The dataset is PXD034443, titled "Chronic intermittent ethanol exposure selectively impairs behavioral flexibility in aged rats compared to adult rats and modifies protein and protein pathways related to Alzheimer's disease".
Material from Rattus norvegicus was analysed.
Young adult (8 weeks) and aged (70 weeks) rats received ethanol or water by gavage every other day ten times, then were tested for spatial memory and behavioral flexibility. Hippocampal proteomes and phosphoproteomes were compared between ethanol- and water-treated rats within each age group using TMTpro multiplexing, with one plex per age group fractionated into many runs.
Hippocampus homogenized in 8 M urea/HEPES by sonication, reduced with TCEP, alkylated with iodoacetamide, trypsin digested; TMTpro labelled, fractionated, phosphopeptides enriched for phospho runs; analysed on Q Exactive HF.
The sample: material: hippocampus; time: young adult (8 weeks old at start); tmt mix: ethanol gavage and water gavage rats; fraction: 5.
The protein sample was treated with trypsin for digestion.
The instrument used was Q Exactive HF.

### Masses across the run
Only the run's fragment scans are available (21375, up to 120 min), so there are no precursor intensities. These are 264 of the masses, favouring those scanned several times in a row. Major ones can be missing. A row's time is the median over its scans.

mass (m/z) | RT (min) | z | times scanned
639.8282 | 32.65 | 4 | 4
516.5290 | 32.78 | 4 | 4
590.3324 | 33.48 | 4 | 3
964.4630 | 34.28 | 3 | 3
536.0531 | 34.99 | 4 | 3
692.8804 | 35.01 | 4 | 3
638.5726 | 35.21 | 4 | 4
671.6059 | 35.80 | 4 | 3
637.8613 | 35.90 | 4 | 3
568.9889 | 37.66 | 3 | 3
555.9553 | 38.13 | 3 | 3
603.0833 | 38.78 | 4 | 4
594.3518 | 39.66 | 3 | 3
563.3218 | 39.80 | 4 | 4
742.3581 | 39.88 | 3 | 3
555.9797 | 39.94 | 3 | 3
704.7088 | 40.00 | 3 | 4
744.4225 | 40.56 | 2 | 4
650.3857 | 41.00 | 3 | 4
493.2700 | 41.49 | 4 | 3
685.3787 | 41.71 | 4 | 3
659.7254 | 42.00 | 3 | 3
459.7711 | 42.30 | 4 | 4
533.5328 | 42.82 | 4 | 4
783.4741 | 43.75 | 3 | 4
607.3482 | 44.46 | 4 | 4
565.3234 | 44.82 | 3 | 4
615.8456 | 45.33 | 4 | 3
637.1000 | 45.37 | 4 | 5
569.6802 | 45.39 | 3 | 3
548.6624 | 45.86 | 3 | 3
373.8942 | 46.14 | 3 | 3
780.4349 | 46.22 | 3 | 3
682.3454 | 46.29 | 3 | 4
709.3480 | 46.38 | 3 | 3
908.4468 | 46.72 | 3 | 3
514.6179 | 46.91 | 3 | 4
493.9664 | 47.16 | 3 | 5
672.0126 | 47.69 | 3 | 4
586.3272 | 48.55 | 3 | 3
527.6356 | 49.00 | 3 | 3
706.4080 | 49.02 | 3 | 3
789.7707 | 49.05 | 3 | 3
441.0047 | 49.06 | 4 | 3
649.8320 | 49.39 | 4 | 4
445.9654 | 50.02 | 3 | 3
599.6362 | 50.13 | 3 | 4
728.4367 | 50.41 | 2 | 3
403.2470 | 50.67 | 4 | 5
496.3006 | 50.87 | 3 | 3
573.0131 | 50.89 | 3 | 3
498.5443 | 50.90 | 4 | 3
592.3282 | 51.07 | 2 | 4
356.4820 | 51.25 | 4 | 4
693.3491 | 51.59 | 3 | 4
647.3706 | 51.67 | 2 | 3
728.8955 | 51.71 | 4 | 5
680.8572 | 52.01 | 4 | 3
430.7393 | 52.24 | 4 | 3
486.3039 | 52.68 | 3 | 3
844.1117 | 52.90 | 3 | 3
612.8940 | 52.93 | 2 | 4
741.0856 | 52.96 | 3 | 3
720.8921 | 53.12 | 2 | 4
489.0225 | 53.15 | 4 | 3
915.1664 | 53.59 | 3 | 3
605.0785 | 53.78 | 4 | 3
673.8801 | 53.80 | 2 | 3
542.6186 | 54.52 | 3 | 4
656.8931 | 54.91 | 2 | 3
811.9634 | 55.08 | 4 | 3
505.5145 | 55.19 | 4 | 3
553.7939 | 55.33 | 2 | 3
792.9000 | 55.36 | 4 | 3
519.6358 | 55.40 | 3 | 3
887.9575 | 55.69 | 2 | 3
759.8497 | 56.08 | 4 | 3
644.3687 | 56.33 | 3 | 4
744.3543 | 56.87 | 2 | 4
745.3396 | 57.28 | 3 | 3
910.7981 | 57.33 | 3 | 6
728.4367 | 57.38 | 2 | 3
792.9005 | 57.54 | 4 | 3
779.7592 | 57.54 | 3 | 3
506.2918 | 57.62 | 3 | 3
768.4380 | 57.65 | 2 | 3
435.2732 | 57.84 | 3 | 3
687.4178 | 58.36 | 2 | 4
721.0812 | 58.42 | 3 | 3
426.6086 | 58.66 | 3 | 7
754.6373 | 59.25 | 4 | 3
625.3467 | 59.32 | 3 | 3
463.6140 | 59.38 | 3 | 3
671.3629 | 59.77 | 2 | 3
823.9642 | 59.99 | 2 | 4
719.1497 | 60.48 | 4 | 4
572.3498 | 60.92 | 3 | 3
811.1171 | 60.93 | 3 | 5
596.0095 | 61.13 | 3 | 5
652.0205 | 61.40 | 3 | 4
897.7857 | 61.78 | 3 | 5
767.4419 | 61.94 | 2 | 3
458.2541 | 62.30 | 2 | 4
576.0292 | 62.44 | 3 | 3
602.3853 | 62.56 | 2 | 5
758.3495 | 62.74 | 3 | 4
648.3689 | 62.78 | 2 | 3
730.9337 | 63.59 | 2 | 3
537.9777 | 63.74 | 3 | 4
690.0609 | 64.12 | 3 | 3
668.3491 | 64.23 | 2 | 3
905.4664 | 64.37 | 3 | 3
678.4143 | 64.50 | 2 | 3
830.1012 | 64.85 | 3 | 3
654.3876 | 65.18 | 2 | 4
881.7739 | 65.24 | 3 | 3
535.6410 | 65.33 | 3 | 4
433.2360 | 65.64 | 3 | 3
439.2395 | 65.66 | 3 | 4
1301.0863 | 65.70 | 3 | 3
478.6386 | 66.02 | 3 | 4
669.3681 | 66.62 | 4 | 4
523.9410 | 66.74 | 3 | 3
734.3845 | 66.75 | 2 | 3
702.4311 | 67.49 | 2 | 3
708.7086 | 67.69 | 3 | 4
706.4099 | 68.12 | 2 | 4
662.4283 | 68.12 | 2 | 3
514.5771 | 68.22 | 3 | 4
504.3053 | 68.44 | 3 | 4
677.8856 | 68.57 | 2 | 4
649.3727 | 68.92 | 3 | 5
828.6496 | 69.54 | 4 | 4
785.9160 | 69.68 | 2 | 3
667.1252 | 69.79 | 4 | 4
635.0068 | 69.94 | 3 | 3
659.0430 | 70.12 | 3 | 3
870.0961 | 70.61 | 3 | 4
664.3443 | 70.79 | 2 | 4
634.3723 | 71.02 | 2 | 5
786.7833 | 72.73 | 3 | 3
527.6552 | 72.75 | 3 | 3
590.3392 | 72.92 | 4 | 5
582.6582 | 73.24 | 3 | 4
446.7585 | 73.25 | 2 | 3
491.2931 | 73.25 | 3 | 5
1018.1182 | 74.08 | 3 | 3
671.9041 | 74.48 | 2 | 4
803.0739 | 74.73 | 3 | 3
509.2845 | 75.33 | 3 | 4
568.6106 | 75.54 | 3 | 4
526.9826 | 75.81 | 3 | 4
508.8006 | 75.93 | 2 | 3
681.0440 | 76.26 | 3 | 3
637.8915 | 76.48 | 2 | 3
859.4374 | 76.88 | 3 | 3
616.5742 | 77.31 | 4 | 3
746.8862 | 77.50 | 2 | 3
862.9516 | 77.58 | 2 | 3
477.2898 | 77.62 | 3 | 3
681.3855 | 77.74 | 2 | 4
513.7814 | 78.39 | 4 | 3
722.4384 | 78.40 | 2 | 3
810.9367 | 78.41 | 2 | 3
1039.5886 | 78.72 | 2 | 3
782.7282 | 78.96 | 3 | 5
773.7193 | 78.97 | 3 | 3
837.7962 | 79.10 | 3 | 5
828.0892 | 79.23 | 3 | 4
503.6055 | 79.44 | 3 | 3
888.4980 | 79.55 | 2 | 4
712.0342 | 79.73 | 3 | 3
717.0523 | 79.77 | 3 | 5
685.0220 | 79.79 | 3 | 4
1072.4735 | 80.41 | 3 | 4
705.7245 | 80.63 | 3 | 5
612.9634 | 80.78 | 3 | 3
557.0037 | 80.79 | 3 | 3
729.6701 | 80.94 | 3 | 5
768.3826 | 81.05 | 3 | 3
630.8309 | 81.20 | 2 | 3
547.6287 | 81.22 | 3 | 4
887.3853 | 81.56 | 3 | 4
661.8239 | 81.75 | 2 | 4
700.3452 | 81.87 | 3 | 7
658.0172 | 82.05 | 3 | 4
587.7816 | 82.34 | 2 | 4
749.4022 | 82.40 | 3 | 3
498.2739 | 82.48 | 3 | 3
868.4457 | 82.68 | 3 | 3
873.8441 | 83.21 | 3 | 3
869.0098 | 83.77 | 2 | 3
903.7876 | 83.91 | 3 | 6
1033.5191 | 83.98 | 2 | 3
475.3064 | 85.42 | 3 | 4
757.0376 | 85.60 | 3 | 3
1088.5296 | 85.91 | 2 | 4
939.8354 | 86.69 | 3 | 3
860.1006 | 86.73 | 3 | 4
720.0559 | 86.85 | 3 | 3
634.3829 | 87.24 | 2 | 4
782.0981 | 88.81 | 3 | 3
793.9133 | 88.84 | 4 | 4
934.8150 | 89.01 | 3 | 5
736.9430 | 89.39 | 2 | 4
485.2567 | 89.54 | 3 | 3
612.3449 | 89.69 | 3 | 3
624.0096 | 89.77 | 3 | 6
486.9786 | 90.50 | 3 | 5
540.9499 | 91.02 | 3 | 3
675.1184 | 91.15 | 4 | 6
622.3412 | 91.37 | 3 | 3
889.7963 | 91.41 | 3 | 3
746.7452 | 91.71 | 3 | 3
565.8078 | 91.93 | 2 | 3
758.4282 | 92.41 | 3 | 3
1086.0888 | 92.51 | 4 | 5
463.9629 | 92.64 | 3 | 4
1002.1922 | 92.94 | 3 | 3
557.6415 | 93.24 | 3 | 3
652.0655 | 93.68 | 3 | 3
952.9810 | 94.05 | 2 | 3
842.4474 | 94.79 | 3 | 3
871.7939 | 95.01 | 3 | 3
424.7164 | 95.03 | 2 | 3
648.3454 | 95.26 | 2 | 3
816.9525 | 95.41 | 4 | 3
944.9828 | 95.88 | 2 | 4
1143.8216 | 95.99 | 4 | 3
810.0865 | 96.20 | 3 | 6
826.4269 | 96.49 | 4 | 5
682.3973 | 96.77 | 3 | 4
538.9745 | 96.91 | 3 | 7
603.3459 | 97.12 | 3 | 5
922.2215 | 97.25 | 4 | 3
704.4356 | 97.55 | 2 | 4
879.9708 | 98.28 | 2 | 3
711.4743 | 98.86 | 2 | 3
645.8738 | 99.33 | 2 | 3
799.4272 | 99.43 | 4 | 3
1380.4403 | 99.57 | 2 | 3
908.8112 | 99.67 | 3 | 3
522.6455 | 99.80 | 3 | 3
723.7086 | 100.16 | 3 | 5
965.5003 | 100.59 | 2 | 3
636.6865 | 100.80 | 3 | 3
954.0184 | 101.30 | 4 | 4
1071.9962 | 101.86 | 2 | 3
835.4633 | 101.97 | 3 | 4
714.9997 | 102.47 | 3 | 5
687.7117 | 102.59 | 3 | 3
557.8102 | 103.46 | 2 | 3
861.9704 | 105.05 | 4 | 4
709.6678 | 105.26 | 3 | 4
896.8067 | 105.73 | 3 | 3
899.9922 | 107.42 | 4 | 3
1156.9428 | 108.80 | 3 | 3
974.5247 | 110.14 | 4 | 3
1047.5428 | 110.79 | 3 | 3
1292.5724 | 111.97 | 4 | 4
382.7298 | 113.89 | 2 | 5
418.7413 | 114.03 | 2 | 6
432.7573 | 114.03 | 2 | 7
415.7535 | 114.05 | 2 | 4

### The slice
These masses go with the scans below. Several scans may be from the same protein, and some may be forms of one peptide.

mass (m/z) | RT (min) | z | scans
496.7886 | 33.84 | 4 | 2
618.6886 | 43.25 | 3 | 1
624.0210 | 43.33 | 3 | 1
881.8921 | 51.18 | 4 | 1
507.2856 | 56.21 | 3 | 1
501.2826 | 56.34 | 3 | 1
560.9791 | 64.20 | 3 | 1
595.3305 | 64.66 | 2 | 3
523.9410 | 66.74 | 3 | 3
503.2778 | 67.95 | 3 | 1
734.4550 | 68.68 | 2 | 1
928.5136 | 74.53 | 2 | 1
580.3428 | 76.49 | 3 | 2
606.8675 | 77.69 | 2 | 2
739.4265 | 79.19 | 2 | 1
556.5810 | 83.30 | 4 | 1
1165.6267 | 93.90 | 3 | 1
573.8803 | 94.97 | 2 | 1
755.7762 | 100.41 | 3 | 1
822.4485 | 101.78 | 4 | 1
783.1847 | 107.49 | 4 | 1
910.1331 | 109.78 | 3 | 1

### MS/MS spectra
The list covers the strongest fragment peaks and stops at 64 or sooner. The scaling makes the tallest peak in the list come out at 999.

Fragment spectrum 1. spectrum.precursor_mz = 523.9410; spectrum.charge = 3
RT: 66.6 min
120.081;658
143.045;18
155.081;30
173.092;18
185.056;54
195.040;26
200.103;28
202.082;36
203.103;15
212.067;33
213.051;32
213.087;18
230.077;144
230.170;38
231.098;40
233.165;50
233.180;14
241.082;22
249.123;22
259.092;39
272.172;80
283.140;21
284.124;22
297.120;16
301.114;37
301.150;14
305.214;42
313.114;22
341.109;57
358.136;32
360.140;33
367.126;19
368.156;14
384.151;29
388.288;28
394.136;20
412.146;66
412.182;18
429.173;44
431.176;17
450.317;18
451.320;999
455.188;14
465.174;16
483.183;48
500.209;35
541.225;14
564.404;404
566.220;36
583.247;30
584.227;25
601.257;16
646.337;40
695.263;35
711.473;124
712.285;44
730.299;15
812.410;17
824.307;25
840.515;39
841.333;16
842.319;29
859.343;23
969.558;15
Suggested sequence: DNAGAATEEFIK(tmtpro)
Confidence: secure
Source protein: Fructose-bisphosphate aldolase C (Aldoc, P09117)
Peak annotations: 120.081 (F immonium) | 155.081 (int AT-H2O) | 173.092 (int AT) | 200.103 (int AGA) | 202.082 (a2) | 203.103 (int TE-CO) | 212.067 (b2-H2O) | 213.051 (b2-NH3) | 213.087 (int TE-H2O) | 230.077 (b2) | 231.098 (int TE) | 241.082 (int EE-H2O) | 259.092 (int EE) | 301.114 (b3) | 301.150 (int GAAT) | 305.214 (cleaved tag) | 341.109 (b4-NH3) | 358.136 (b4) | 360.140 (int TEE) | 412.146 (b5-NH3) | 429.173 (b5) | 431.176 (int ATEE) | 451.320 (y1) | 483.183 (b6-NH3) | 500.209 (b6) | 564.404 (y2) | 583.247 (b7-H2O) | 584.227 (b7-NH3) | 601.257 (b7) | 711.473 (y3) | 712.285 (b8-H2O) | 730.299 (b8) | 840.515 (y4) | 841.333 (b9-H2O) | 842.319 (b9-NH3) | 859.343 (b9) | 969.558 (y5)

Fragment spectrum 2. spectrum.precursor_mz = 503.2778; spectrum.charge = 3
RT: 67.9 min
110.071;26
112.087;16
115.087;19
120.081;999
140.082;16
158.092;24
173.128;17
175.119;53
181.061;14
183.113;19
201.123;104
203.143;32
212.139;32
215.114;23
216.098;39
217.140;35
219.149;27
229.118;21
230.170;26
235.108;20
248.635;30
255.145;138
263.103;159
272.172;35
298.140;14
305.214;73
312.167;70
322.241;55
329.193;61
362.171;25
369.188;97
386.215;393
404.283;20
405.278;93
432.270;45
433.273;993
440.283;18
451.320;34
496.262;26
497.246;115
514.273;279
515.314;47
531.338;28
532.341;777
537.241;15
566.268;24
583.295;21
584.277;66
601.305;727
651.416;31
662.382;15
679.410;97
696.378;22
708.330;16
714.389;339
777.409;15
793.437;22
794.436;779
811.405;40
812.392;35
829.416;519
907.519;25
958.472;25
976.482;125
Suggested sequence: (tmtpro)-QVFDLSQGGPR
Confidence: secure
Source protein: Diacylglycerol kinase zeta (Dgkz, O08560)
Peak annotations: 112.087 (R-NH3 immonium) | 120.081 (F immonium) | 158.092 (y1-NH3) | 173.128 (int LS-CO) | 175.119 (y1) | 183.113 (int LS-H2O) | 201.123 (int LS) | 216.098 (int SQ) | 229.118 (int DL) | 235.108 (int FD-CO) | 255.145 (y2-NH3) | 263.103 (int FD) | 272.172 (y2) | 305.214 (cleaved tag) | 312.167 (y3-NH3) | 329.193 (y3) | 362.171 (int VFD) | 369.188 (y4-NH3) | 386.215 (y4) | 405.278 (a1) | 433.273 (b1) | 497.246 (y5-NH3) | 514.273 (y5) | 515.314 (b2-NH3) | 532.341 (b2) | 583.295 (y6-H2O) | 584.277 (y6-NH3) | 601.305 (y6) | 651.416 (a3) | 662.382 (b3-NH3) | 679.410 (b3) | 696.378 (y7-H2O) | 714.389 (y7) | 777.409 (b4-NH3) | 794.436 (b4) | 811.405 (y8-H2O) | 812.392 (y8-NH3) | 829.416 (y8) | 907.519 (b5) | 958.472 (y9-H2O) | 976.482 (y9)

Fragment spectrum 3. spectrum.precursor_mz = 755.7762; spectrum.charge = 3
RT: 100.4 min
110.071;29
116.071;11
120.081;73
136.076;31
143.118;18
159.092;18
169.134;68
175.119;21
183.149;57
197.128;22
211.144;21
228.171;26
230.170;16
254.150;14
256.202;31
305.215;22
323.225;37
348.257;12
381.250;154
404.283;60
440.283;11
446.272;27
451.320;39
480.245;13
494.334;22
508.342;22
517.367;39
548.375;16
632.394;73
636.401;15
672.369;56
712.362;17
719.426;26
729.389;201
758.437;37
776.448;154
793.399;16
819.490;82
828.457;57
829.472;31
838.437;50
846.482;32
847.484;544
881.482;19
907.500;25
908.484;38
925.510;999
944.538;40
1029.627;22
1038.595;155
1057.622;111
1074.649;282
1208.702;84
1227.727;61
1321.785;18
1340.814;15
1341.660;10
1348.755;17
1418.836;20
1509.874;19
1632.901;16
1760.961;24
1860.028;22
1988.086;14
Suggested sequence: (tmtpro)-VLDSGAPIK(ac)IPVGPETLGR
Confidence: probable
Source protein: ATP synthase F(1) complex catalytic subunit beta, mitochondrial (Atp5f1b, P10719)
Peak annotations: 143.118 (K(ac) immonium) | 169.134 (int PV-CO) | 175.119 (y1) | 183.149 (int PI-CO) | 197.128 (int PV) | 211.144 (int PI) | 254.150 (int PVG) | 305.215 (cleaved tag) | 381.250 (int PIK(ac)) | 404.283 (b1) | 446.272 (y4) | 480.245 (int PVGPE) | 494.334 (int PIK(ac)I) | 517.367 (b2) | 632.394 (b3) | 672.369 (y6) | 712.362 (y7-NH3) | 719.426 (b4) | 729.389 (y7) | 758.437 (b5-H2O) | 776.448 (b5) | 819.490 (a6) | 828.457 (y8) | 829.472 (b6-H2O) | 847.484 (b6) | 907.500 (y9-H2O) | 908.484 (y9-NH3) | 925.510 (y9) | 944.538 (b7) | 1029.627 (a8) | 1038.595 (y10) | 1057.622 (b8) | 1208.702 (y11) | 1227.727 (b9) | 1321.785 (y12) | 1340.814 (b10) | 1418.836 (y13)

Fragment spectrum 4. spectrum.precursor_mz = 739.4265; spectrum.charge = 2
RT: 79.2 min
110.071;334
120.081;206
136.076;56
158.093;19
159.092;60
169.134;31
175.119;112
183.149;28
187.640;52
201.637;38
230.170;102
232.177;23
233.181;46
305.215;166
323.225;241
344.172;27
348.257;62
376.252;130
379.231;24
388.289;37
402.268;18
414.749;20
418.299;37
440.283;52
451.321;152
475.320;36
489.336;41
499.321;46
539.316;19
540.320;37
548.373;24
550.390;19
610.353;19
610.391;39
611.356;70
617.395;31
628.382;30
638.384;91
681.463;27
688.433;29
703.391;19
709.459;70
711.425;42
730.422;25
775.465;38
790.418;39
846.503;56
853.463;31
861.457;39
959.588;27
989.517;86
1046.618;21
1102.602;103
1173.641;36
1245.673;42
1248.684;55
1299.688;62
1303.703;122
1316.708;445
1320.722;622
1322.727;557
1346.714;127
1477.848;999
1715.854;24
Suggested sequence: (tmtpro)-ALQASALSAWR
Confidence: secure
Source protein: Fructose-bisphosphate aldolase C (Aldoc, P09117)
Peak annotations: 158.093 (y1-NH3) | 159.092 (W immonium) | 175.119 (y1) | 305.215 (cleaved tag) | 344.172 (y2-NH3) | 348.257 (a1) | 376.252 (b1) | 489.336 (b2) | 617.395 (b3) | 688.433 (b4) | 703.391 (y6) | 730.422 (prec-H2O++) | 775.465 (b5) | 790.418 (y7) | 846.503 (b6) | 861.457 (y8) | 959.588 (b7) | 989.517 (y9) | 1046.618 (b8) | 1102.602 (y10) | 1477.848 (prec)

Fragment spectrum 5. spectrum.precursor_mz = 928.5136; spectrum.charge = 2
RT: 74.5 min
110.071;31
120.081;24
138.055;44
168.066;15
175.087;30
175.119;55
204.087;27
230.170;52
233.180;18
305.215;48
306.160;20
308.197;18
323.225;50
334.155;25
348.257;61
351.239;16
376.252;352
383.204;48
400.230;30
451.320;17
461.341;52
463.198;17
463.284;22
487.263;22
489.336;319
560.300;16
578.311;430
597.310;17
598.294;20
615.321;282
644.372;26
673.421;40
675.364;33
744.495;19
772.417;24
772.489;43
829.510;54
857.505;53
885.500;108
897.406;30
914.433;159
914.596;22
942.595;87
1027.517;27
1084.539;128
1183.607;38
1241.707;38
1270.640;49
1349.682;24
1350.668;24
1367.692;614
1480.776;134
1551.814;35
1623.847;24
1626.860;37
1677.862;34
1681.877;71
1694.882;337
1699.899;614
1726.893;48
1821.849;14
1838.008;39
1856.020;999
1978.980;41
Suggested sequence: (tmtpro)-ALPSVGLPSDQSPQR
Confidence: secure
Source protein: Anion exchange protein 3 (Slc4a3, P23348)
Peak annotations: 175.119 (y1) | 305.215 (cleaved tag) | 348.257 (a1) | 376.252 (b1) | 383.204 (y3-NH3) | 400.230 (y3) | 461.341 (a2) | 487.263 (y4) | 489.336 (b2) | 597.310 (y5-H2O) | 598.294 (y5-NH3) | 615.321 (y5) | 673.421 (b4) | 744.495 (a5) | 772.489 (b5) | 829.510 (b6) | 897.406 (y8-NH3) | 914.433 (y8) | 914.596 (a7) | 942.595 (b7) | 1027.517 (y9) | 1084.539 (y10) | 1183.607 (y11) | 1241.707 (b10) | 1270.640 (y12) | 1349.682 (y13-H2O) | 1350.668 (y13-NH3) | 1367.692 (y13) | 1480.776 (y14) | 1856.020 (prec)

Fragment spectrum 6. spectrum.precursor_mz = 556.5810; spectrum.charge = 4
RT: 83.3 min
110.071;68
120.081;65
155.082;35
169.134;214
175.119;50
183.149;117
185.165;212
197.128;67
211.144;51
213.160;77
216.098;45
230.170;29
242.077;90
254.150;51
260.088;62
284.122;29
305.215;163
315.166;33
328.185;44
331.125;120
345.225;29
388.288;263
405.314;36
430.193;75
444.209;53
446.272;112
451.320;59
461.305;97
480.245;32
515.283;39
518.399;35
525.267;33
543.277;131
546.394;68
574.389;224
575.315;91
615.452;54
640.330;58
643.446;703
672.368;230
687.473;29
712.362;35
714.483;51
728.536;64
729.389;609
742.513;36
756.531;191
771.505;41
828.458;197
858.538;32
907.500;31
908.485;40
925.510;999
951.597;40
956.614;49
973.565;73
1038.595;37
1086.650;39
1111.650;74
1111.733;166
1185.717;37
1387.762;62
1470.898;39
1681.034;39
Relative to scan 3, this peptide measures about 42.01 Da lighter. The peaks in common include that scan's y1, y4, y6, y7, y8, y9 and y10. Moved by the same mass: scan 3's b9 to 1185.717.
Suggested sequence: VLDSGAPIK(tmtpro)IPVGPETLGR
Confidence: secure
Source protein: ATP synthase F(1) complex catalytic subunit beta, mitochondrial (Atp5f1b, P10719)
Peak annotations: 155.082 (int GP) | 169.134 (int PV-CO) | 175.119 (y1) | 183.149 (int PI-CO) | 185.165 (a2) | 197.128 (int PV) | 211.144 (int PI) | 213.160 (b2) | 216.098 (int SGA) | 242.077 (int DSG-H2O) | 254.150 (int PVG) | 260.088 (int DSG) | 284.122 (int GPE) | 305.215 (cleaved tag) | 328.185 (b3) | 331.125 (int DSGA) | 345.225 (y3) | 446.272 (y4) | 480.245 (int PVGPE) | 515.283 (a6) | 518.399 (int IK(tmtpro)-CO) | 525.267 (b6-H2O) | 543.277 (b6) | 546.394 (int IK(tmtpro)) | 575.315 (y5) | 640.330 (b7) | 643.446 (int PIK(tmtpro)) | 672.368 (y6) | 712.362 (y7-NH3) | 714.483 (int APIK(tmtpro)) | 729.389 (y7) | 742.513 (int K(tmtpro)IPV) | 756.531 (int PIK(tmtpro)I) | 828.458 (y8) | 907.500 (y9-H2O) | 908.485 (y9-NH3) | 925.510 (y9) | 1038.595 (y10) | 1185.717 (b9) | 1470.898 (y11) | 1681.034 (y13)

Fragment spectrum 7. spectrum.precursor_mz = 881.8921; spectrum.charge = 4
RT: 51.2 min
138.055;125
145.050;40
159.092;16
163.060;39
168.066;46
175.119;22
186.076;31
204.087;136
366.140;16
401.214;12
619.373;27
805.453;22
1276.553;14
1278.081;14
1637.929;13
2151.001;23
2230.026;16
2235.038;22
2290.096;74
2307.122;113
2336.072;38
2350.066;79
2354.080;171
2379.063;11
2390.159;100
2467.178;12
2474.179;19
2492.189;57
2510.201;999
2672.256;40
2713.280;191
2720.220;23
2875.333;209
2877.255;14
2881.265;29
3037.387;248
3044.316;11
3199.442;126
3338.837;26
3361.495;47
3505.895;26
Suggested sequence: none found

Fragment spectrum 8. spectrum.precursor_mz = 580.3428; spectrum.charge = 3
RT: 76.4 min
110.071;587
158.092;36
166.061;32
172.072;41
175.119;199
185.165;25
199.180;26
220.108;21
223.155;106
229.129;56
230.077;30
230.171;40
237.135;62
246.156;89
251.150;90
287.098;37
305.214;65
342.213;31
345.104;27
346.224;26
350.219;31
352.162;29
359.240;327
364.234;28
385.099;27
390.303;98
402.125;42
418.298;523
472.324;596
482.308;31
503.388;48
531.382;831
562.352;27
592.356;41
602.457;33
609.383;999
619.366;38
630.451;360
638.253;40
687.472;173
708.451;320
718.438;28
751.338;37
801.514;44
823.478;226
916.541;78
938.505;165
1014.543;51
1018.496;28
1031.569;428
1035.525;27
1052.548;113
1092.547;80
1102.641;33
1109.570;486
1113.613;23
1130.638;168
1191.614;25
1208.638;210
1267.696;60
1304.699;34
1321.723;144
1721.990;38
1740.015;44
Suggested sequence: (tmtpro)-LLVGNDDVHIIAR
Confidence: secure
Source protein: E3 ubiquitin-protein ligase HUWE1 (Huwe1, P51593)
Peak annotations: 110.071 (H immonium) | 158.092 (y1-NH3) | 172.072 (int GN) | 175.119 (y1) | 223.155 (int HI-CO) | 229.129 (y2-NH3) | 230.077 (int ND) | 237.135 (int VH) | 246.156 (y2) | 251.150 (int HI) | 287.098 (int GND) | 305.214 (cleaved tag) | 342.213 (y3-NH3) | 345.104 (int NDD) | 350.219 (int VHI) | 352.162 (int DVH) | 359.240 (y3) | 364.234 (int HII) | 390.303 (a1) | 402.125 (int GNDD) | 418.298 (b1) | 472.324 (y4) | 503.388 (a2) | 531.382 (b2) | 592.356 (y5-NH3) | 602.457 (a3) | 609.383 (y5) | 630.451 (b3) | 687.472 (b4) | 708.451 (y6) | 801.514 (b5) | 823.478 (y7) | 916.541 (b6) | 938.505 (y8) | 1014.543 (b7-NH3) | 1031.569 (b7) | 1035.525 (y9-NH3) | 1052.548 (y9) | 1092.547 (y10-NH3) | 1102.641 (a8) | 1109.570 (y10) | 1113.613 (b8-NH3) | 1130.638 (b8) | 1191.614 (y11-NH3) | 1208.638 (y11) | 1267.696 (b9) | 1304.699 (y12-NH3) | 1321.723 (y12)

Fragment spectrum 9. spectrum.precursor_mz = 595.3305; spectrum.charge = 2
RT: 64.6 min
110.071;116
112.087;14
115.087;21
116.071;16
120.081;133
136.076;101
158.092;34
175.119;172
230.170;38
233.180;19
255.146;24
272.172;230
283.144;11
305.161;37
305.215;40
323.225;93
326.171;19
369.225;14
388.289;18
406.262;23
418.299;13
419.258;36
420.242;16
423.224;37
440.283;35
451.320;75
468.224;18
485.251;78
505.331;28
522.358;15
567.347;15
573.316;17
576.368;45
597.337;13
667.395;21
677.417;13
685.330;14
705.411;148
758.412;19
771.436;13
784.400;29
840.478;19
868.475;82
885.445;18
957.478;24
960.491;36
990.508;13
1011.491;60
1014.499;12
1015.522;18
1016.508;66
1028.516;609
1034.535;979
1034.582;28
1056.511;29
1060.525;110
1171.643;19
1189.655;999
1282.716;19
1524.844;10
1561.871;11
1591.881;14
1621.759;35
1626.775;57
Suggested sequence: (tmtpro)-TVAEYFR
Confidence: secure
Source protein: ATP synthase F(1) complex catalytic subunit beta, mitochondrial (Atp5f1b, P10719)
Peak annotations: 112.087 (R-NH3 immonium) | 120.081 (F immonium) | 136.076 (Y immonium) | 158.092 (y1-NH3) | 175.119 (y1) | 305.161 (y2-NH3) | 305.215 (cleaved tag) | 406.262 (b1) | 468.224 (y3-NH3) | 485.251 (y3) | 505.331 (b2) | 576.368 (b3) | 677.417 (a4) | 685.330 (y5) | 705.411 (b4) | 784.400 (y6) | 840.478 (a5) | 868.475 (b5) | 1189.655 (prec)

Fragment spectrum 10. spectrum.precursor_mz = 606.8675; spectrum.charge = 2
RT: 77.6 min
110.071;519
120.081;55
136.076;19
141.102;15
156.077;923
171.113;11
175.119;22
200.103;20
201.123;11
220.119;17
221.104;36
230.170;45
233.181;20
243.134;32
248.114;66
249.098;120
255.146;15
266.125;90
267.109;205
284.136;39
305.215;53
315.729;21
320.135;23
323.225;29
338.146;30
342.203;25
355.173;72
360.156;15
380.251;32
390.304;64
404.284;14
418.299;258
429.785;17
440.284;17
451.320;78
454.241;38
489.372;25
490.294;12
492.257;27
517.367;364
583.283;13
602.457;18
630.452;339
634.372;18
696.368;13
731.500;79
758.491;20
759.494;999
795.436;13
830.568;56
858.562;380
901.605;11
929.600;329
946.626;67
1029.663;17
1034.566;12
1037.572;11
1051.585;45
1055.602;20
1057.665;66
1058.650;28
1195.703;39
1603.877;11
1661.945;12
Suggested sequence: (tmtpro)-LVLEVAQH
Confidence: secure
Source protein: ATP synthase F(1) complex catalytic subunit beta, mitochondrial (Atp5f1b, P10719)
Peak annotations: 110.071 (H immonium) | 156.077 (y1) | 171.113 (int VA) | 200.103 (int AQ) | 243.134 (int LE) | 266.125 (y2-H2O) | 267.109 (y2-NH3) | 284.136 (y2) | 305.215 (cleaved tag) | 338.146 (y3-NH3) | 342.203 (int VLE) | 355.173 (y3) | 390.304 (a1) | 418.299 (b1) | 454.241 (y4) | 489.372 (a2) | 517.367 (b2) | 583.283 (y5) | 602.457 (a3) | 630.452 (b3) | 696.368 (y6) | 731.500 (a4) | 759.494 (b4) | 795.436 (y7) | 830.568 (a5) | 858.562 (b5) | 901.605 (a6) | 929.600 (b6) | 1029.663 (a7) | 1057.665 (b7)

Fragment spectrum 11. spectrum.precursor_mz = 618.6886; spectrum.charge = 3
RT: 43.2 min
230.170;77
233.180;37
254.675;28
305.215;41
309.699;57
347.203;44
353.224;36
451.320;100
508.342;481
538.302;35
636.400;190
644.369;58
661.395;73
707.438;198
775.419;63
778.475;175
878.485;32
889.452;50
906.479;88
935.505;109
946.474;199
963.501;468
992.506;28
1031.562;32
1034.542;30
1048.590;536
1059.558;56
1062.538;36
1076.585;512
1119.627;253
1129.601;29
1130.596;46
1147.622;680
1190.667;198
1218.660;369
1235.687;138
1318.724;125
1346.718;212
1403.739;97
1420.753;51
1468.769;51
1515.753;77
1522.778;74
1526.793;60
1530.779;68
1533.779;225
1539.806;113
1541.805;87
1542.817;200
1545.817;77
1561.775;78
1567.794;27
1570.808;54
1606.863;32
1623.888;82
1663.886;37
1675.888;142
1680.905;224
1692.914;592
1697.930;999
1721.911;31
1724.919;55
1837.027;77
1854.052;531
Suggested sequence: (tmtpro)-RAEMNGLAAQGK(tmtpro)
Confidence: secure
Source protein: Fructose-bisphosphate aldolase C (Aldoc, P09117)
Peak annotations: 254.675 (y2++) | 305.215 (cleaved tag) | 451.320 (y1) | 508.342 (y2) | 636.400 (y3) | 644.369 (b3-NH3) | 661.395 (b3) | 707.438 (y4) | 778.475 (y5) | 878.485 (a5) | 889.452 (b5-NH3) | 906.479 (b5) | 935.505 (a6) | 946.474 (b6-NH3) | 963.501 (b6) | 1048.590 (a7) | 1059.558 (b7-NH3) | 1076.585 (b7) | 1119.627 (a8) | 1129.601 (b8-H2O) | 1130.596 (b8-NH3) | 1147.622 (b8) | 1190.667 (a9) | 1218.660 (b9) | 1318.724 (a10) | 1346.718 (b10) | 1403.739 (b11) | 1854.052 (prec)

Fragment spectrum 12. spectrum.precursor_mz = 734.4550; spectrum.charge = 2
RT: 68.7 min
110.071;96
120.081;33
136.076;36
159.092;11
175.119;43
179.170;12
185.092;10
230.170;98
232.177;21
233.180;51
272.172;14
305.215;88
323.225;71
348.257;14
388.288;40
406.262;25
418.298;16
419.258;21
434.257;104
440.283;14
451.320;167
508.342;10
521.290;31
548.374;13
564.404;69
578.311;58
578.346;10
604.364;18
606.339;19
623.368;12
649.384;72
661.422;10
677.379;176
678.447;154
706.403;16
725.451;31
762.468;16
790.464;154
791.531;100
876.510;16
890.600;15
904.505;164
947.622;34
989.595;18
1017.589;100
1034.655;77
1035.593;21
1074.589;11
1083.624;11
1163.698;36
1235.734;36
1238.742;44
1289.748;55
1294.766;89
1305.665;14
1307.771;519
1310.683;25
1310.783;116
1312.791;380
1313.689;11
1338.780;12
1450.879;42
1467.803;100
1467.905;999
Suggested sequence: (tmtpro)-ESGVINLK(tmtpro)
Confidence: secure
Source protein: ATP synthase F(1) complex catalytic subunit beta, mitochondrial (Atp5f1b, P10719)
Peak annotations: 305.215 (cleaved tag) | 406.262 (a1) | 434.257 (b1) | 451.320 (y1) | 521.290 (b2) | 564.404 (y2) | 578.311 (b3) | 649.384 (a4) | 661.422 (y3-NH3) | 677.379 (b4) | 678.447 (y3) | 725.451 (prec-H2O++) | 762.468 (a5) | 790.464 (b5) | 791.531 (y4) | 876.510 (a6) | 890.600 (y5) | 904.505 (b6) | 947.622 (y6) | 989.595 (a7) | 1017.589 (b7) | 1034.655 (y7) | 1467.905 (prec)

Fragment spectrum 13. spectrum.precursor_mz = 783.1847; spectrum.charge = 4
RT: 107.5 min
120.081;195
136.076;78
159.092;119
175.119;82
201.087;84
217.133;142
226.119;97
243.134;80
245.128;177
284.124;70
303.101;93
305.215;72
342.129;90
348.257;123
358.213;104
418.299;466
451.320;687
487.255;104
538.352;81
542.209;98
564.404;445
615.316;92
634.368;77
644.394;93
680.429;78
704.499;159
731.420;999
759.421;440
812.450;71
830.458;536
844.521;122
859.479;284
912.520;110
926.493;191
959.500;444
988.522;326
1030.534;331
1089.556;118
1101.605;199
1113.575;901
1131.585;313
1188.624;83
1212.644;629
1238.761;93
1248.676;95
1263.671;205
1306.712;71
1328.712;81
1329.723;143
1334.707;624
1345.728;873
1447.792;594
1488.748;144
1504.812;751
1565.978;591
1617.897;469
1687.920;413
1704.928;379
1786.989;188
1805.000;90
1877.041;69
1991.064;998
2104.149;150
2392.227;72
Suggested sequence: (tmtpro)-IPEDAEATVVLVGSVPFLEQPAAAFVR
Confidence: secure
Source protein: Anion exchange protein 3 (Slc4a3, P23348)
Peak annotations: 120.081 (F immonium) | 175.119 (y1) | 201.087 (int AE) | 217.133 (int PF-CO) | 226.119 (int QP) | 243.134 (int LE) | 245.128 (int PF) | 305.215 (cleaved tag) | 342.129 (int PED) | 358.213 (int PFL) | 418.299 (b1) | 487.255 (int PFLE) | 542.209 (int PEDAE) | 615.316 (int PFLEQ) | 634.368 (y6) | 644.394 (b3) | 731.420 (y7) | 759.421 (b4) | 812.450 (b5-H2O) | 830.458 (b5) | 859.479 (y8) | 959.500 (b6) | 988.522 (y9) | 1030.534 (b7) | 1101.605 (y10) | 1113.575 (b8-H2O) | 1131.585 (b8) | 1212.644 (b9-H2O) | 1248.676 (y11) | 1328.712 (y12-NH3) | 1329.723 (b10) | 1345.728 (y12) | 1687.920 (y16)

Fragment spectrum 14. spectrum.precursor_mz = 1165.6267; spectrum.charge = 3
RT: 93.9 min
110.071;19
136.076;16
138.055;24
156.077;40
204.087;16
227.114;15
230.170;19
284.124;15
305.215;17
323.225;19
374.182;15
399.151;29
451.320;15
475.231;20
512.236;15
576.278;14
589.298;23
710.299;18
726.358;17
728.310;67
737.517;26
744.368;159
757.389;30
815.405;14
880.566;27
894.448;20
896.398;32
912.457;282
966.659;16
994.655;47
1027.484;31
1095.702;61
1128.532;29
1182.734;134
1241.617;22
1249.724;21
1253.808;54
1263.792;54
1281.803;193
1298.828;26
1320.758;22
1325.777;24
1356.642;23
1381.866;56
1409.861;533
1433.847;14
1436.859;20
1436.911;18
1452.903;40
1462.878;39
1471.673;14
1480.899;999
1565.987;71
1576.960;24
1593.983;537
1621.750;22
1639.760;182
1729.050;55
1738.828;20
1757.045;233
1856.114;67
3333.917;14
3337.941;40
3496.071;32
Suggested sequence: (tmtpro)-K(tmtpro)GSITSVQAIYVPADDLTDPAPATTFAH
Confidence: secure
Source protein: ATP synthase F(1) complex catalytic subunit beta, mitochondrial (Atp5f1b, P10719)
Peak annotations: 110.071 (H immonium) | 136.076 (Y immonium) | 156.077 (y1) | 227.114 (y2) | 284.124 (int PAD) | 305.215 (cleaved tag) | 374.182 (y3) | 399.151 (int PADD) | 475.231 (y4) | 512.236 (int PADDL) | 576.278 (y5) | 589.298 (int PATTFA) | 726.358 (y7-H2O) | 737.517 (b1) | 744.368 (y7) | 815.405 (y8) | 894.448 (y9-H2O) | 912.457 (y9) | 966.659 (a4) | 994.655 (b4) | 1027.484 (y10) | 1095.702 (b5) | 1128.532 (y11) | 1182.734 (b6) | 1241.617 (y12) | 1253.808 (a7) | 1263.792 (b7-H2O) | 1281.803 (b7) | 1356.642 (y13) | 1381.866 (a8) | 1409.861 (b8) | 1452.903 (a9) | 1462.878 (b9-H2O) | 1471.673 (y14) | 1480.899 (b9) | 1565.987 (a10) | 1576.960 (b10-NH3) | 1593.983 (b10) | 1621.750 (y16-H2O) | 1639.760 (y16) | 1729.050 (a11) | 1738.828 (y17) | 1757.045 (b11) | 1856.114 (b12)

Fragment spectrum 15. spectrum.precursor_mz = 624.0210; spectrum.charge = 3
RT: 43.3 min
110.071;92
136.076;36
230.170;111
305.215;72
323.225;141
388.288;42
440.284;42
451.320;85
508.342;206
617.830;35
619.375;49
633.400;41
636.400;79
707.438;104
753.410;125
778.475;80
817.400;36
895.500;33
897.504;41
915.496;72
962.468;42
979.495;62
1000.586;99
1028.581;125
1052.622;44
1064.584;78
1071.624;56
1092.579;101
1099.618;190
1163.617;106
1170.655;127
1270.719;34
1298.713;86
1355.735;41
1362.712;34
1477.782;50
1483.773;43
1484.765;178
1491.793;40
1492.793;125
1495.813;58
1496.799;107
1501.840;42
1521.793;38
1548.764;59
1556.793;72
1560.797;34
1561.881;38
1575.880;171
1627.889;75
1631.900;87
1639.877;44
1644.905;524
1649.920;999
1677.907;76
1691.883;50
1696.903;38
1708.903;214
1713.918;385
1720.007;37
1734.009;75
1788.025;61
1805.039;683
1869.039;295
Relative to scan 11, the neutral mass is about 16.00 Da heavier. Recurring here: scan 11's y1, y2, y3, y4 and y5. Moved by the same mass: that scan's b6 to 979.495, b7 to 1092.579, b8 to 1163.617, b10 to 1362.712.
Suggested sequence: (tmtpro)-RAEM(ox)NGLAAQGK(tmtpro)
Confidence: probable
Source protein: Fructose-bisphosphate aldolase C (Aldoc, P09117)
Peak annotations: 305.215 (cleaved tag) | 451.320 (y1) | 508.342 (y2) | 617.830 (b9++) | 619.375 (y3-NH3) | 633.400 (a3) | 636.400 (y3) | 707.438 (y4) | 778.475 (y5) | 915.496 (b6-CH4SO) | 962.468 (b6-NH3) | 979.495 (b6) | 1028.581 (b7-CH4SO) | 1064.584 (a7) | 1092.579 (b7) | 1099.618 (b8-CH4SO) | 1163.617 (b8) | 1170.655 (b9-CH4SO) | 1298.713 (b10-CH4SO) | 1355.735 (b11-CH4SO) | 1362.712 (b10)

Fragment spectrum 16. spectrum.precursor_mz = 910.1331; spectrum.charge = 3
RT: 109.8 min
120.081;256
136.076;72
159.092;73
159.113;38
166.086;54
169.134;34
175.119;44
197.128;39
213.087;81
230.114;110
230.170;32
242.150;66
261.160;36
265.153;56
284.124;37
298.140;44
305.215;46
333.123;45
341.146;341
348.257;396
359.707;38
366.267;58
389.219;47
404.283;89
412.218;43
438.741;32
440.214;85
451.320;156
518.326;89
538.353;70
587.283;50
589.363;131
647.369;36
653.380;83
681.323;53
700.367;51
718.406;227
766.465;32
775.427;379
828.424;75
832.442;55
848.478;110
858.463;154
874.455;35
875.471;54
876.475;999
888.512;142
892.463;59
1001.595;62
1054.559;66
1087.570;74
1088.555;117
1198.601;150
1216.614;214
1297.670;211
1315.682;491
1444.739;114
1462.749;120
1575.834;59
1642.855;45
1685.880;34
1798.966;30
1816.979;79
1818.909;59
Suggested sequence: (tmtpro)-VNAEGTPDQVFLQLC(cam)TAIDSVF
Confidence: secure
Source protein: Adenylate kinase 5 (Ak5, A0A8I6GL77)
Peak annotations: 120.081 (F immonium) | 166.086 (y1) | 213.087 (int PD) | 242.150 (int LQ) | 261.160 (int FL) | 265.153 (y2) | 305.215 (cleaved tag) | 333.123 (int C(cam)TA) | 341.146 (int PDQ) | 389.219 (int FLQ) | 404.283 (b1) | 440.214 (int PDQV) | 518.326 (b2) | 587.283 (int PDQVF) | 589.363 (b3) | 700.367 (int PDQVFL) | 718.406 (b4) | 775.427 (b5) | 848.478 (a6) | 858.463 (b6-H2O) | 876.475 (b6) | 1088.555 (b8) | 1198.601 (b9-H2O) | 1216.614 (b9) | 1297.670 (b10-H2O) | 1315.682 (b10) | 1444.739 (b11-H2O) | 1462.749 (b11) | 1575.834 (b12) | 1685.880 (b13-H2O) | 1798.966 (b14-H2O) | 1816.979 (b14)

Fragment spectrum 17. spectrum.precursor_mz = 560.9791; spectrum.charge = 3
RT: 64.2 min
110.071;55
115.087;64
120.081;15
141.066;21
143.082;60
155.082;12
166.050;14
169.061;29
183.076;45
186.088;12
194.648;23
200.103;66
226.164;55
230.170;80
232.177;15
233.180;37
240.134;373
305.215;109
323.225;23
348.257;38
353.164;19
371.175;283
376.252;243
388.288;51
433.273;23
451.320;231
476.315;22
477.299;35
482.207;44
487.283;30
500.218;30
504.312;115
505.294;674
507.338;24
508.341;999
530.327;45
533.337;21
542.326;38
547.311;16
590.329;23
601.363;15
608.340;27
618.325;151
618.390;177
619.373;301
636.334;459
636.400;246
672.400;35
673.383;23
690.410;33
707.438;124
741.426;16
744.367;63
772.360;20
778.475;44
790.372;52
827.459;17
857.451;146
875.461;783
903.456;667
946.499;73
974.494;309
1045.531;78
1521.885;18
Against scan 11, this peptide measures about 173.13 Da lighter. The peaks in common include scan 11's y1, y2, y3, y4 and y5. Shifted by that mass: scan 11's b6 to 790.372 (b5 here), b7 to 903.456 (b6 here), b8 to 974.494 (b7 here), b9 to 1045.531 (b8 here).
Suggested sequence: (tmtpro)-AEMN(-nh3)GLAAQGK(tmtpro)
Confidence: favoured
Source protein: Fructose-bisphosphate aldolase C (Aldoc, P09117), if the peptide is right
Peak annotations: 115.087 (int AA-CO) | 143.082 (int AA) | 186.088 (int QG) | 200.103 (int AQ) | 226.164 (y1++) | 305.215 (cleaved tag) | 348.257 (a1) | 376.252 (b1) | 451.320 (y1) | 477.299 (a2) | 487.283 (b2-H2O) | 505.294 (b2) | 508.341 (y2) | 608.340 (a3) | 618.325 (b3-H2O) | 618.390 (y3-H2O) | 619.373 (y3-NH3) | 636.334 (b3) | 636.400 (y3) | 690.410 (y4-NH3) | 707.438 (y4) | 772.360 (b5-H2O) | 778.475 (y5) | 790.372 (b5) | 875.461 (a6) | 903.456 (b6) | 946.499 (a7) | 974.494 (b7) | 1045.531 (b8)

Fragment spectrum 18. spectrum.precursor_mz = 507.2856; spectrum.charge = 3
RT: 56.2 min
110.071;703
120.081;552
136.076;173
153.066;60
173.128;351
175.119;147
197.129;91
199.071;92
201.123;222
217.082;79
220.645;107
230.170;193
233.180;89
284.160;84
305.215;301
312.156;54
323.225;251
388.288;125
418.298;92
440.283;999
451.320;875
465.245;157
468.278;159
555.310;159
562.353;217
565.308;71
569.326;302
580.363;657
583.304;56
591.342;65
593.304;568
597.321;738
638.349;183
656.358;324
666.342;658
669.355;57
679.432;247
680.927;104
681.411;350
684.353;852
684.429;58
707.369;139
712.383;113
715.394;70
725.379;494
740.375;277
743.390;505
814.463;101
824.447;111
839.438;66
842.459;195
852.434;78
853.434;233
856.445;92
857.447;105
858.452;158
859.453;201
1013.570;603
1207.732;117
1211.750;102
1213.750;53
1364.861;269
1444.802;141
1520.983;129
Suggested sequence: (tmtpro)-C(cam)QFVTEK(tmtpro)
Confidence: secure
Source protein: Fructose-bisphosphate aldolase C (Aldoc, P09117)
Peak annotations: 120.081 (F immonium) | 305.215 (cleaved tag) | 451.320 (y1) | 465.245 (b1) | 562.353 (y2-H2O) | 565.308 (a2) | 580.363 (y2) | 593.304 (b2) | 681.411 (y3) | 712.383 (a3) | 740.375 (b3) | 839.438 (b4)

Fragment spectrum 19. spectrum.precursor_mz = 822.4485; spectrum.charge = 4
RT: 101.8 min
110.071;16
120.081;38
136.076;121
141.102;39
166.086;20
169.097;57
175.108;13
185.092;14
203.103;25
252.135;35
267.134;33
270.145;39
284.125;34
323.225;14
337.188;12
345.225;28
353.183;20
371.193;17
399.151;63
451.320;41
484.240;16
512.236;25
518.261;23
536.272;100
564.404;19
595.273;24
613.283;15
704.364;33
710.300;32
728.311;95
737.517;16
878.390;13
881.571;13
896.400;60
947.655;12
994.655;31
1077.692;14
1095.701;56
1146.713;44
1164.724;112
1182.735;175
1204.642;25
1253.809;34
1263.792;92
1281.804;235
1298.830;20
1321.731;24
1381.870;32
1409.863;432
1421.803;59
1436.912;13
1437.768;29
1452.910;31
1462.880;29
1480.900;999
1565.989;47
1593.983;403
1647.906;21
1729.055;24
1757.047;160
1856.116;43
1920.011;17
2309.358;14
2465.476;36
Compared with scan 14, this peptide measures about 208.09 Da lighter. Recurring here: that scan's b5, b6, b7, b8, b9, b10, b11 and b12. Moved by the same mass: that scan's y3 to 166.086 (y1 here), y4 to 267.134 (y2 here), y7 to 536.272 (y5 here), y9 to 704.364 (y7 here).
Suggested sequence: (tmtpro)-K(tmtpro)GSITSVQAIYVPADDLTDPAPATTF
Confidence: secure
Source protein: ATP synthase F(1) complex catalytic subunit beta, mitochondrial (Atp5f1b, P10719)
Peak annotations: 120.081 (F immonium) | 136.076 (Y immonium) | 141.102 (int PA-CO) | 166.086 (y1) | 169.097 (int PA) | 175.108 (int TT-CO) | 185.092 (int TT-H2O) | 203.103 (int TT) | 252.135 (int PAT-H2O) | 267.134 (y2) | 270.145 (int PAT) | 284.125 (int PAD) | 337.188 (int PAPA) | 371.193 (int PATT) | 399.151 (int PADD) | 512.236 (int PADDL) | 518.261 (y5-H2O) | 536.272 (y5) | 613.283 (int PADDLT) | 704.364 (y7) | 737.517 (b1) | 881.571 (b3) | 994.655 (b4) | 1077.692 (b5-H2O) | 1095.701 (b5) | 1164.724 (b6-H2O) | 1182.735 (b6) | 1253.809 (a7) | 1263.792 (b7-H2O) | 1281.804 (b7) | 1381.870 (a8) | 1409.863 (b8) | 1452.910 (a9) | 1462.880 (b9-H2O) | 1480.900 (b9) | 1565.989 (a10) | 1593.983 (b10) | 1729.055 (a11) | 1757.047 (b11) | 1856.116 (b12)

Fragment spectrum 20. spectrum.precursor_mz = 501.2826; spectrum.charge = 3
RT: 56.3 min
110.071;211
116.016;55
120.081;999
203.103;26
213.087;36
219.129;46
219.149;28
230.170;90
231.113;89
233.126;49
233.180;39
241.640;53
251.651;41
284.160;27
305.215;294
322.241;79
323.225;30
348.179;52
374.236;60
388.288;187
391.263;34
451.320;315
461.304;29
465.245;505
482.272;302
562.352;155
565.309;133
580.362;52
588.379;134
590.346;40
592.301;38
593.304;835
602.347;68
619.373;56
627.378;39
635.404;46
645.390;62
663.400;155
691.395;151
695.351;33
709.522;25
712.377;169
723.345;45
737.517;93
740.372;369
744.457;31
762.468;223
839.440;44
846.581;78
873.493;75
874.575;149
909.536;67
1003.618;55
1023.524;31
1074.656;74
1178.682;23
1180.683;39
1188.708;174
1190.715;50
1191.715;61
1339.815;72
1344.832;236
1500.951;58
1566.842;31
Compared with scan 18, the neutral mass is about 18.01 Da lighter. Shared peaks include that scan's b1, b2, b3, b4, y1 and y2. Shifted by that mass: that scan's y3 to 663.400.
Suggested sequence: (tmtpro)-C(cam)QFVT(-h2o)EK(tmtpro)
Confidence: probable
Source protein: Fructose-bisphosphate aldolase C (Aldoc, P09117)
Peak annotations: 120.081 (F immonium) | 213.087 (int T(-h2o)E) | 305.215 (cleaved tag) | 451.320 (y1) | 465.245 (b1) | 562.352 (y2-H2O) | 565.309 (a2) | 580.362 (y2) | 593.304 (b2) | 645.390 (y3-H2O) | 663.400 (y3) | 712.377 (a3) | 723.345 (b3-NH3) | 740.372 (b3) | 744.457 (y4-H2O) | 762.468 (y4) | 839.440 (b4) | 909.536 (y5)

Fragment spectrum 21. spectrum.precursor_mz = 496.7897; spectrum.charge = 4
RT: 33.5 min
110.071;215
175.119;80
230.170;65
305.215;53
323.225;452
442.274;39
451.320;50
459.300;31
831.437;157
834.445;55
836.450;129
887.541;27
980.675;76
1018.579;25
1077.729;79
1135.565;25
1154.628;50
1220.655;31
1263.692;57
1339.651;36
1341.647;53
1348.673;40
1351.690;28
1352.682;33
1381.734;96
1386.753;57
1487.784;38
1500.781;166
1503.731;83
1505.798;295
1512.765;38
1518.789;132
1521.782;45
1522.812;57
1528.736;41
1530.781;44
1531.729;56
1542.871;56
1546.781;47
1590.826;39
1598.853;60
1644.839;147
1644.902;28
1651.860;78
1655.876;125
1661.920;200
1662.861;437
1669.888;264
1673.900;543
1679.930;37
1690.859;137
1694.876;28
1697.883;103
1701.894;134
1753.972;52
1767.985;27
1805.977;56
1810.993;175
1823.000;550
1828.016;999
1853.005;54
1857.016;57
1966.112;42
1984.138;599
Suggested sequence: no peptide assigned

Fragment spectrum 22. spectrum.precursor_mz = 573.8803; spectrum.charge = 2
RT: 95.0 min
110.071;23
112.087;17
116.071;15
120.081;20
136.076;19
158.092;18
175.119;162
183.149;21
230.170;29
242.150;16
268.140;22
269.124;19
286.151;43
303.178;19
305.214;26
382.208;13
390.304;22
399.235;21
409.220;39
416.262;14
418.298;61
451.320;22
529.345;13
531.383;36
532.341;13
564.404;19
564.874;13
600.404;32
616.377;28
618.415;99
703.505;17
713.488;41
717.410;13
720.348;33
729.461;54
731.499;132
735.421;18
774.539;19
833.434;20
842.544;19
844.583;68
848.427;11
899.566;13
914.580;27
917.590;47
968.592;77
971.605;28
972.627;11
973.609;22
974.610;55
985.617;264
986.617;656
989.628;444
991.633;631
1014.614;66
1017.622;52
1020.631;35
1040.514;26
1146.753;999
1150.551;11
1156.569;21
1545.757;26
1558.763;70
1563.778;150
Suggested sequence: (tmtpro)-LLSILQR
Confidence: favoured
Competing matches: (tmtpro)-LLSLLQR (outside chance)
Source protein: E3 ubiquitin-protein ligase HUWE1 (Huwe1, P51593) (or a close relative)
Peak annotations under the best match: 112.087 (R-NH3 immonium) | 158.092 (y1-NH3) | 175.119 (y1) | 286.151 (y2-NH3) | 303.178 (y2) | 305.214 (cleaved tag) | 390.304 (a1) | 399.235 (y3-NH3) | 416.262 (y3) | 418.298 (b1) | 529.345 (y4) | 531.383 (b2) | 564.874 (prec-H2O++) | 600.404 (b3-H2O) | 616.377 (y5) | 618.415 (b3) | 703.505 (a4) | 713.488 (b4-H2O) | 729.461 (y6) | 731.499 (b4) | 844.583 (b5) | 1146.753 (prec)

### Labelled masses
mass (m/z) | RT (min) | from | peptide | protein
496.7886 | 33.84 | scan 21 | unknown | -
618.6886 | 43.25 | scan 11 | (tmtpro)-RAEMNGLAAQGK(tmtpro) | Aldoc
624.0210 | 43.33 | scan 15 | (tmtpro)-RAEM(ox)NGLAAQGK(tmtpro) | Aldoc
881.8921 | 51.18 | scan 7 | unknown | -
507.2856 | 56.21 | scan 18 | (tmtpro)-C(cam)QFVTEK(tmtpro) | Aldoc
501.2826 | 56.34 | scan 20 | (tmtpro)-C(cam)QFVT(-h2o)EK(tmtpro) | Aldoc
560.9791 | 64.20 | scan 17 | (tmtpro)-AEMN(-nh3)GLAAQGK(tmtpro) (uncertain) | Aldoc, if the peptide is right
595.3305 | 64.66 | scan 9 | (tmtpro)-TVAEYFR | Atp5f1b
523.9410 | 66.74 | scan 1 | DNAGAATEEFIK(tmtpro) | Aldoc
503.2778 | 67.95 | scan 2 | (tmtpro)-QVFDLSQGGPR | Dgkz
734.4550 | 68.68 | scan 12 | (tmtpro)-ESGVINLK(tmtpro) | Atp5f1b
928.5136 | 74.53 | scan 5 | (tmtpro)-ALPSVGLPSDQSPQR | Slc4a3
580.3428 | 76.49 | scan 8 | (tmtpro)-LLVGNDDVHIIAR | Huwe1
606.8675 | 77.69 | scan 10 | (tmtpro)-LVLEVAQH | Atp5f1b
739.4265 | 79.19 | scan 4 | (tmtpro)-ALQASALSAWR | Aldoc
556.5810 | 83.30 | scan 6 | VLDSGAPIK(tmtpro)IPVGPETLGR | Atp5f1b
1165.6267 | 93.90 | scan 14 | (tmtpro)-K(tmtpro)GSITSVQAIYVPADDLTDPAPATTFAH | Atp5f1b
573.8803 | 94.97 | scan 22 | (tmtpro)-LLSILQR (I or L uncertain) | Huwe1 (or a close relative)
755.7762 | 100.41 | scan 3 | (tmtpro)-VLDSGAPIK(ac)IPVGPETLGR | Atp5f1b
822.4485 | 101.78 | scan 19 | (tmtpro)-K(tmtpro)GSITSVQAIYVPADDLTDPAPATTF | Atp5f1b
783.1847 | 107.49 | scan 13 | (tmtpro)-IPEDAEATVVLVGSVPFLEQPAAAFVR | Slc4a3
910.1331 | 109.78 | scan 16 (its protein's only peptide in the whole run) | (tmtpro)-VNAEGTPDQVFLQLC(cam)TAIDSVF | Ak5 (rests on one peptide)

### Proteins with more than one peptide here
- Scans 1, 4, 11, 15, 18 and 20: 4 peptides of Fructose-bisphosphate aldolase C (Aldoc, P09117). These scans cover residues 202-208, 305-315 and 319-342 of its 363 residues. Scan 17 may belong here too.
- Scans 3, 6, 9, 10, 12, 14 and 19: 6 peptides of ATP synthase F(1) complex catalytic subunit beta, mitochondrial (Atp5f1b, P10719). These scans cover residues 95-102, 125-143, 252-259, 288-294 and 351-378 of its 529 residues.
- Scans 5 and 13: 2 peptides of Anion exchange protein 3 (Slc4a3, P23348). These scans cover residues 187-201 and 508-534 of its 1227 residues.
- Scans 8 and 22: 2 peptides of E3 ubiquitin-protein ligase HUWE1 (Huwe1, P51593). These scans cover residues 2683-2695 and 3303-3309 of its 4454 residues. 1 of the peptides could also come from a close relative.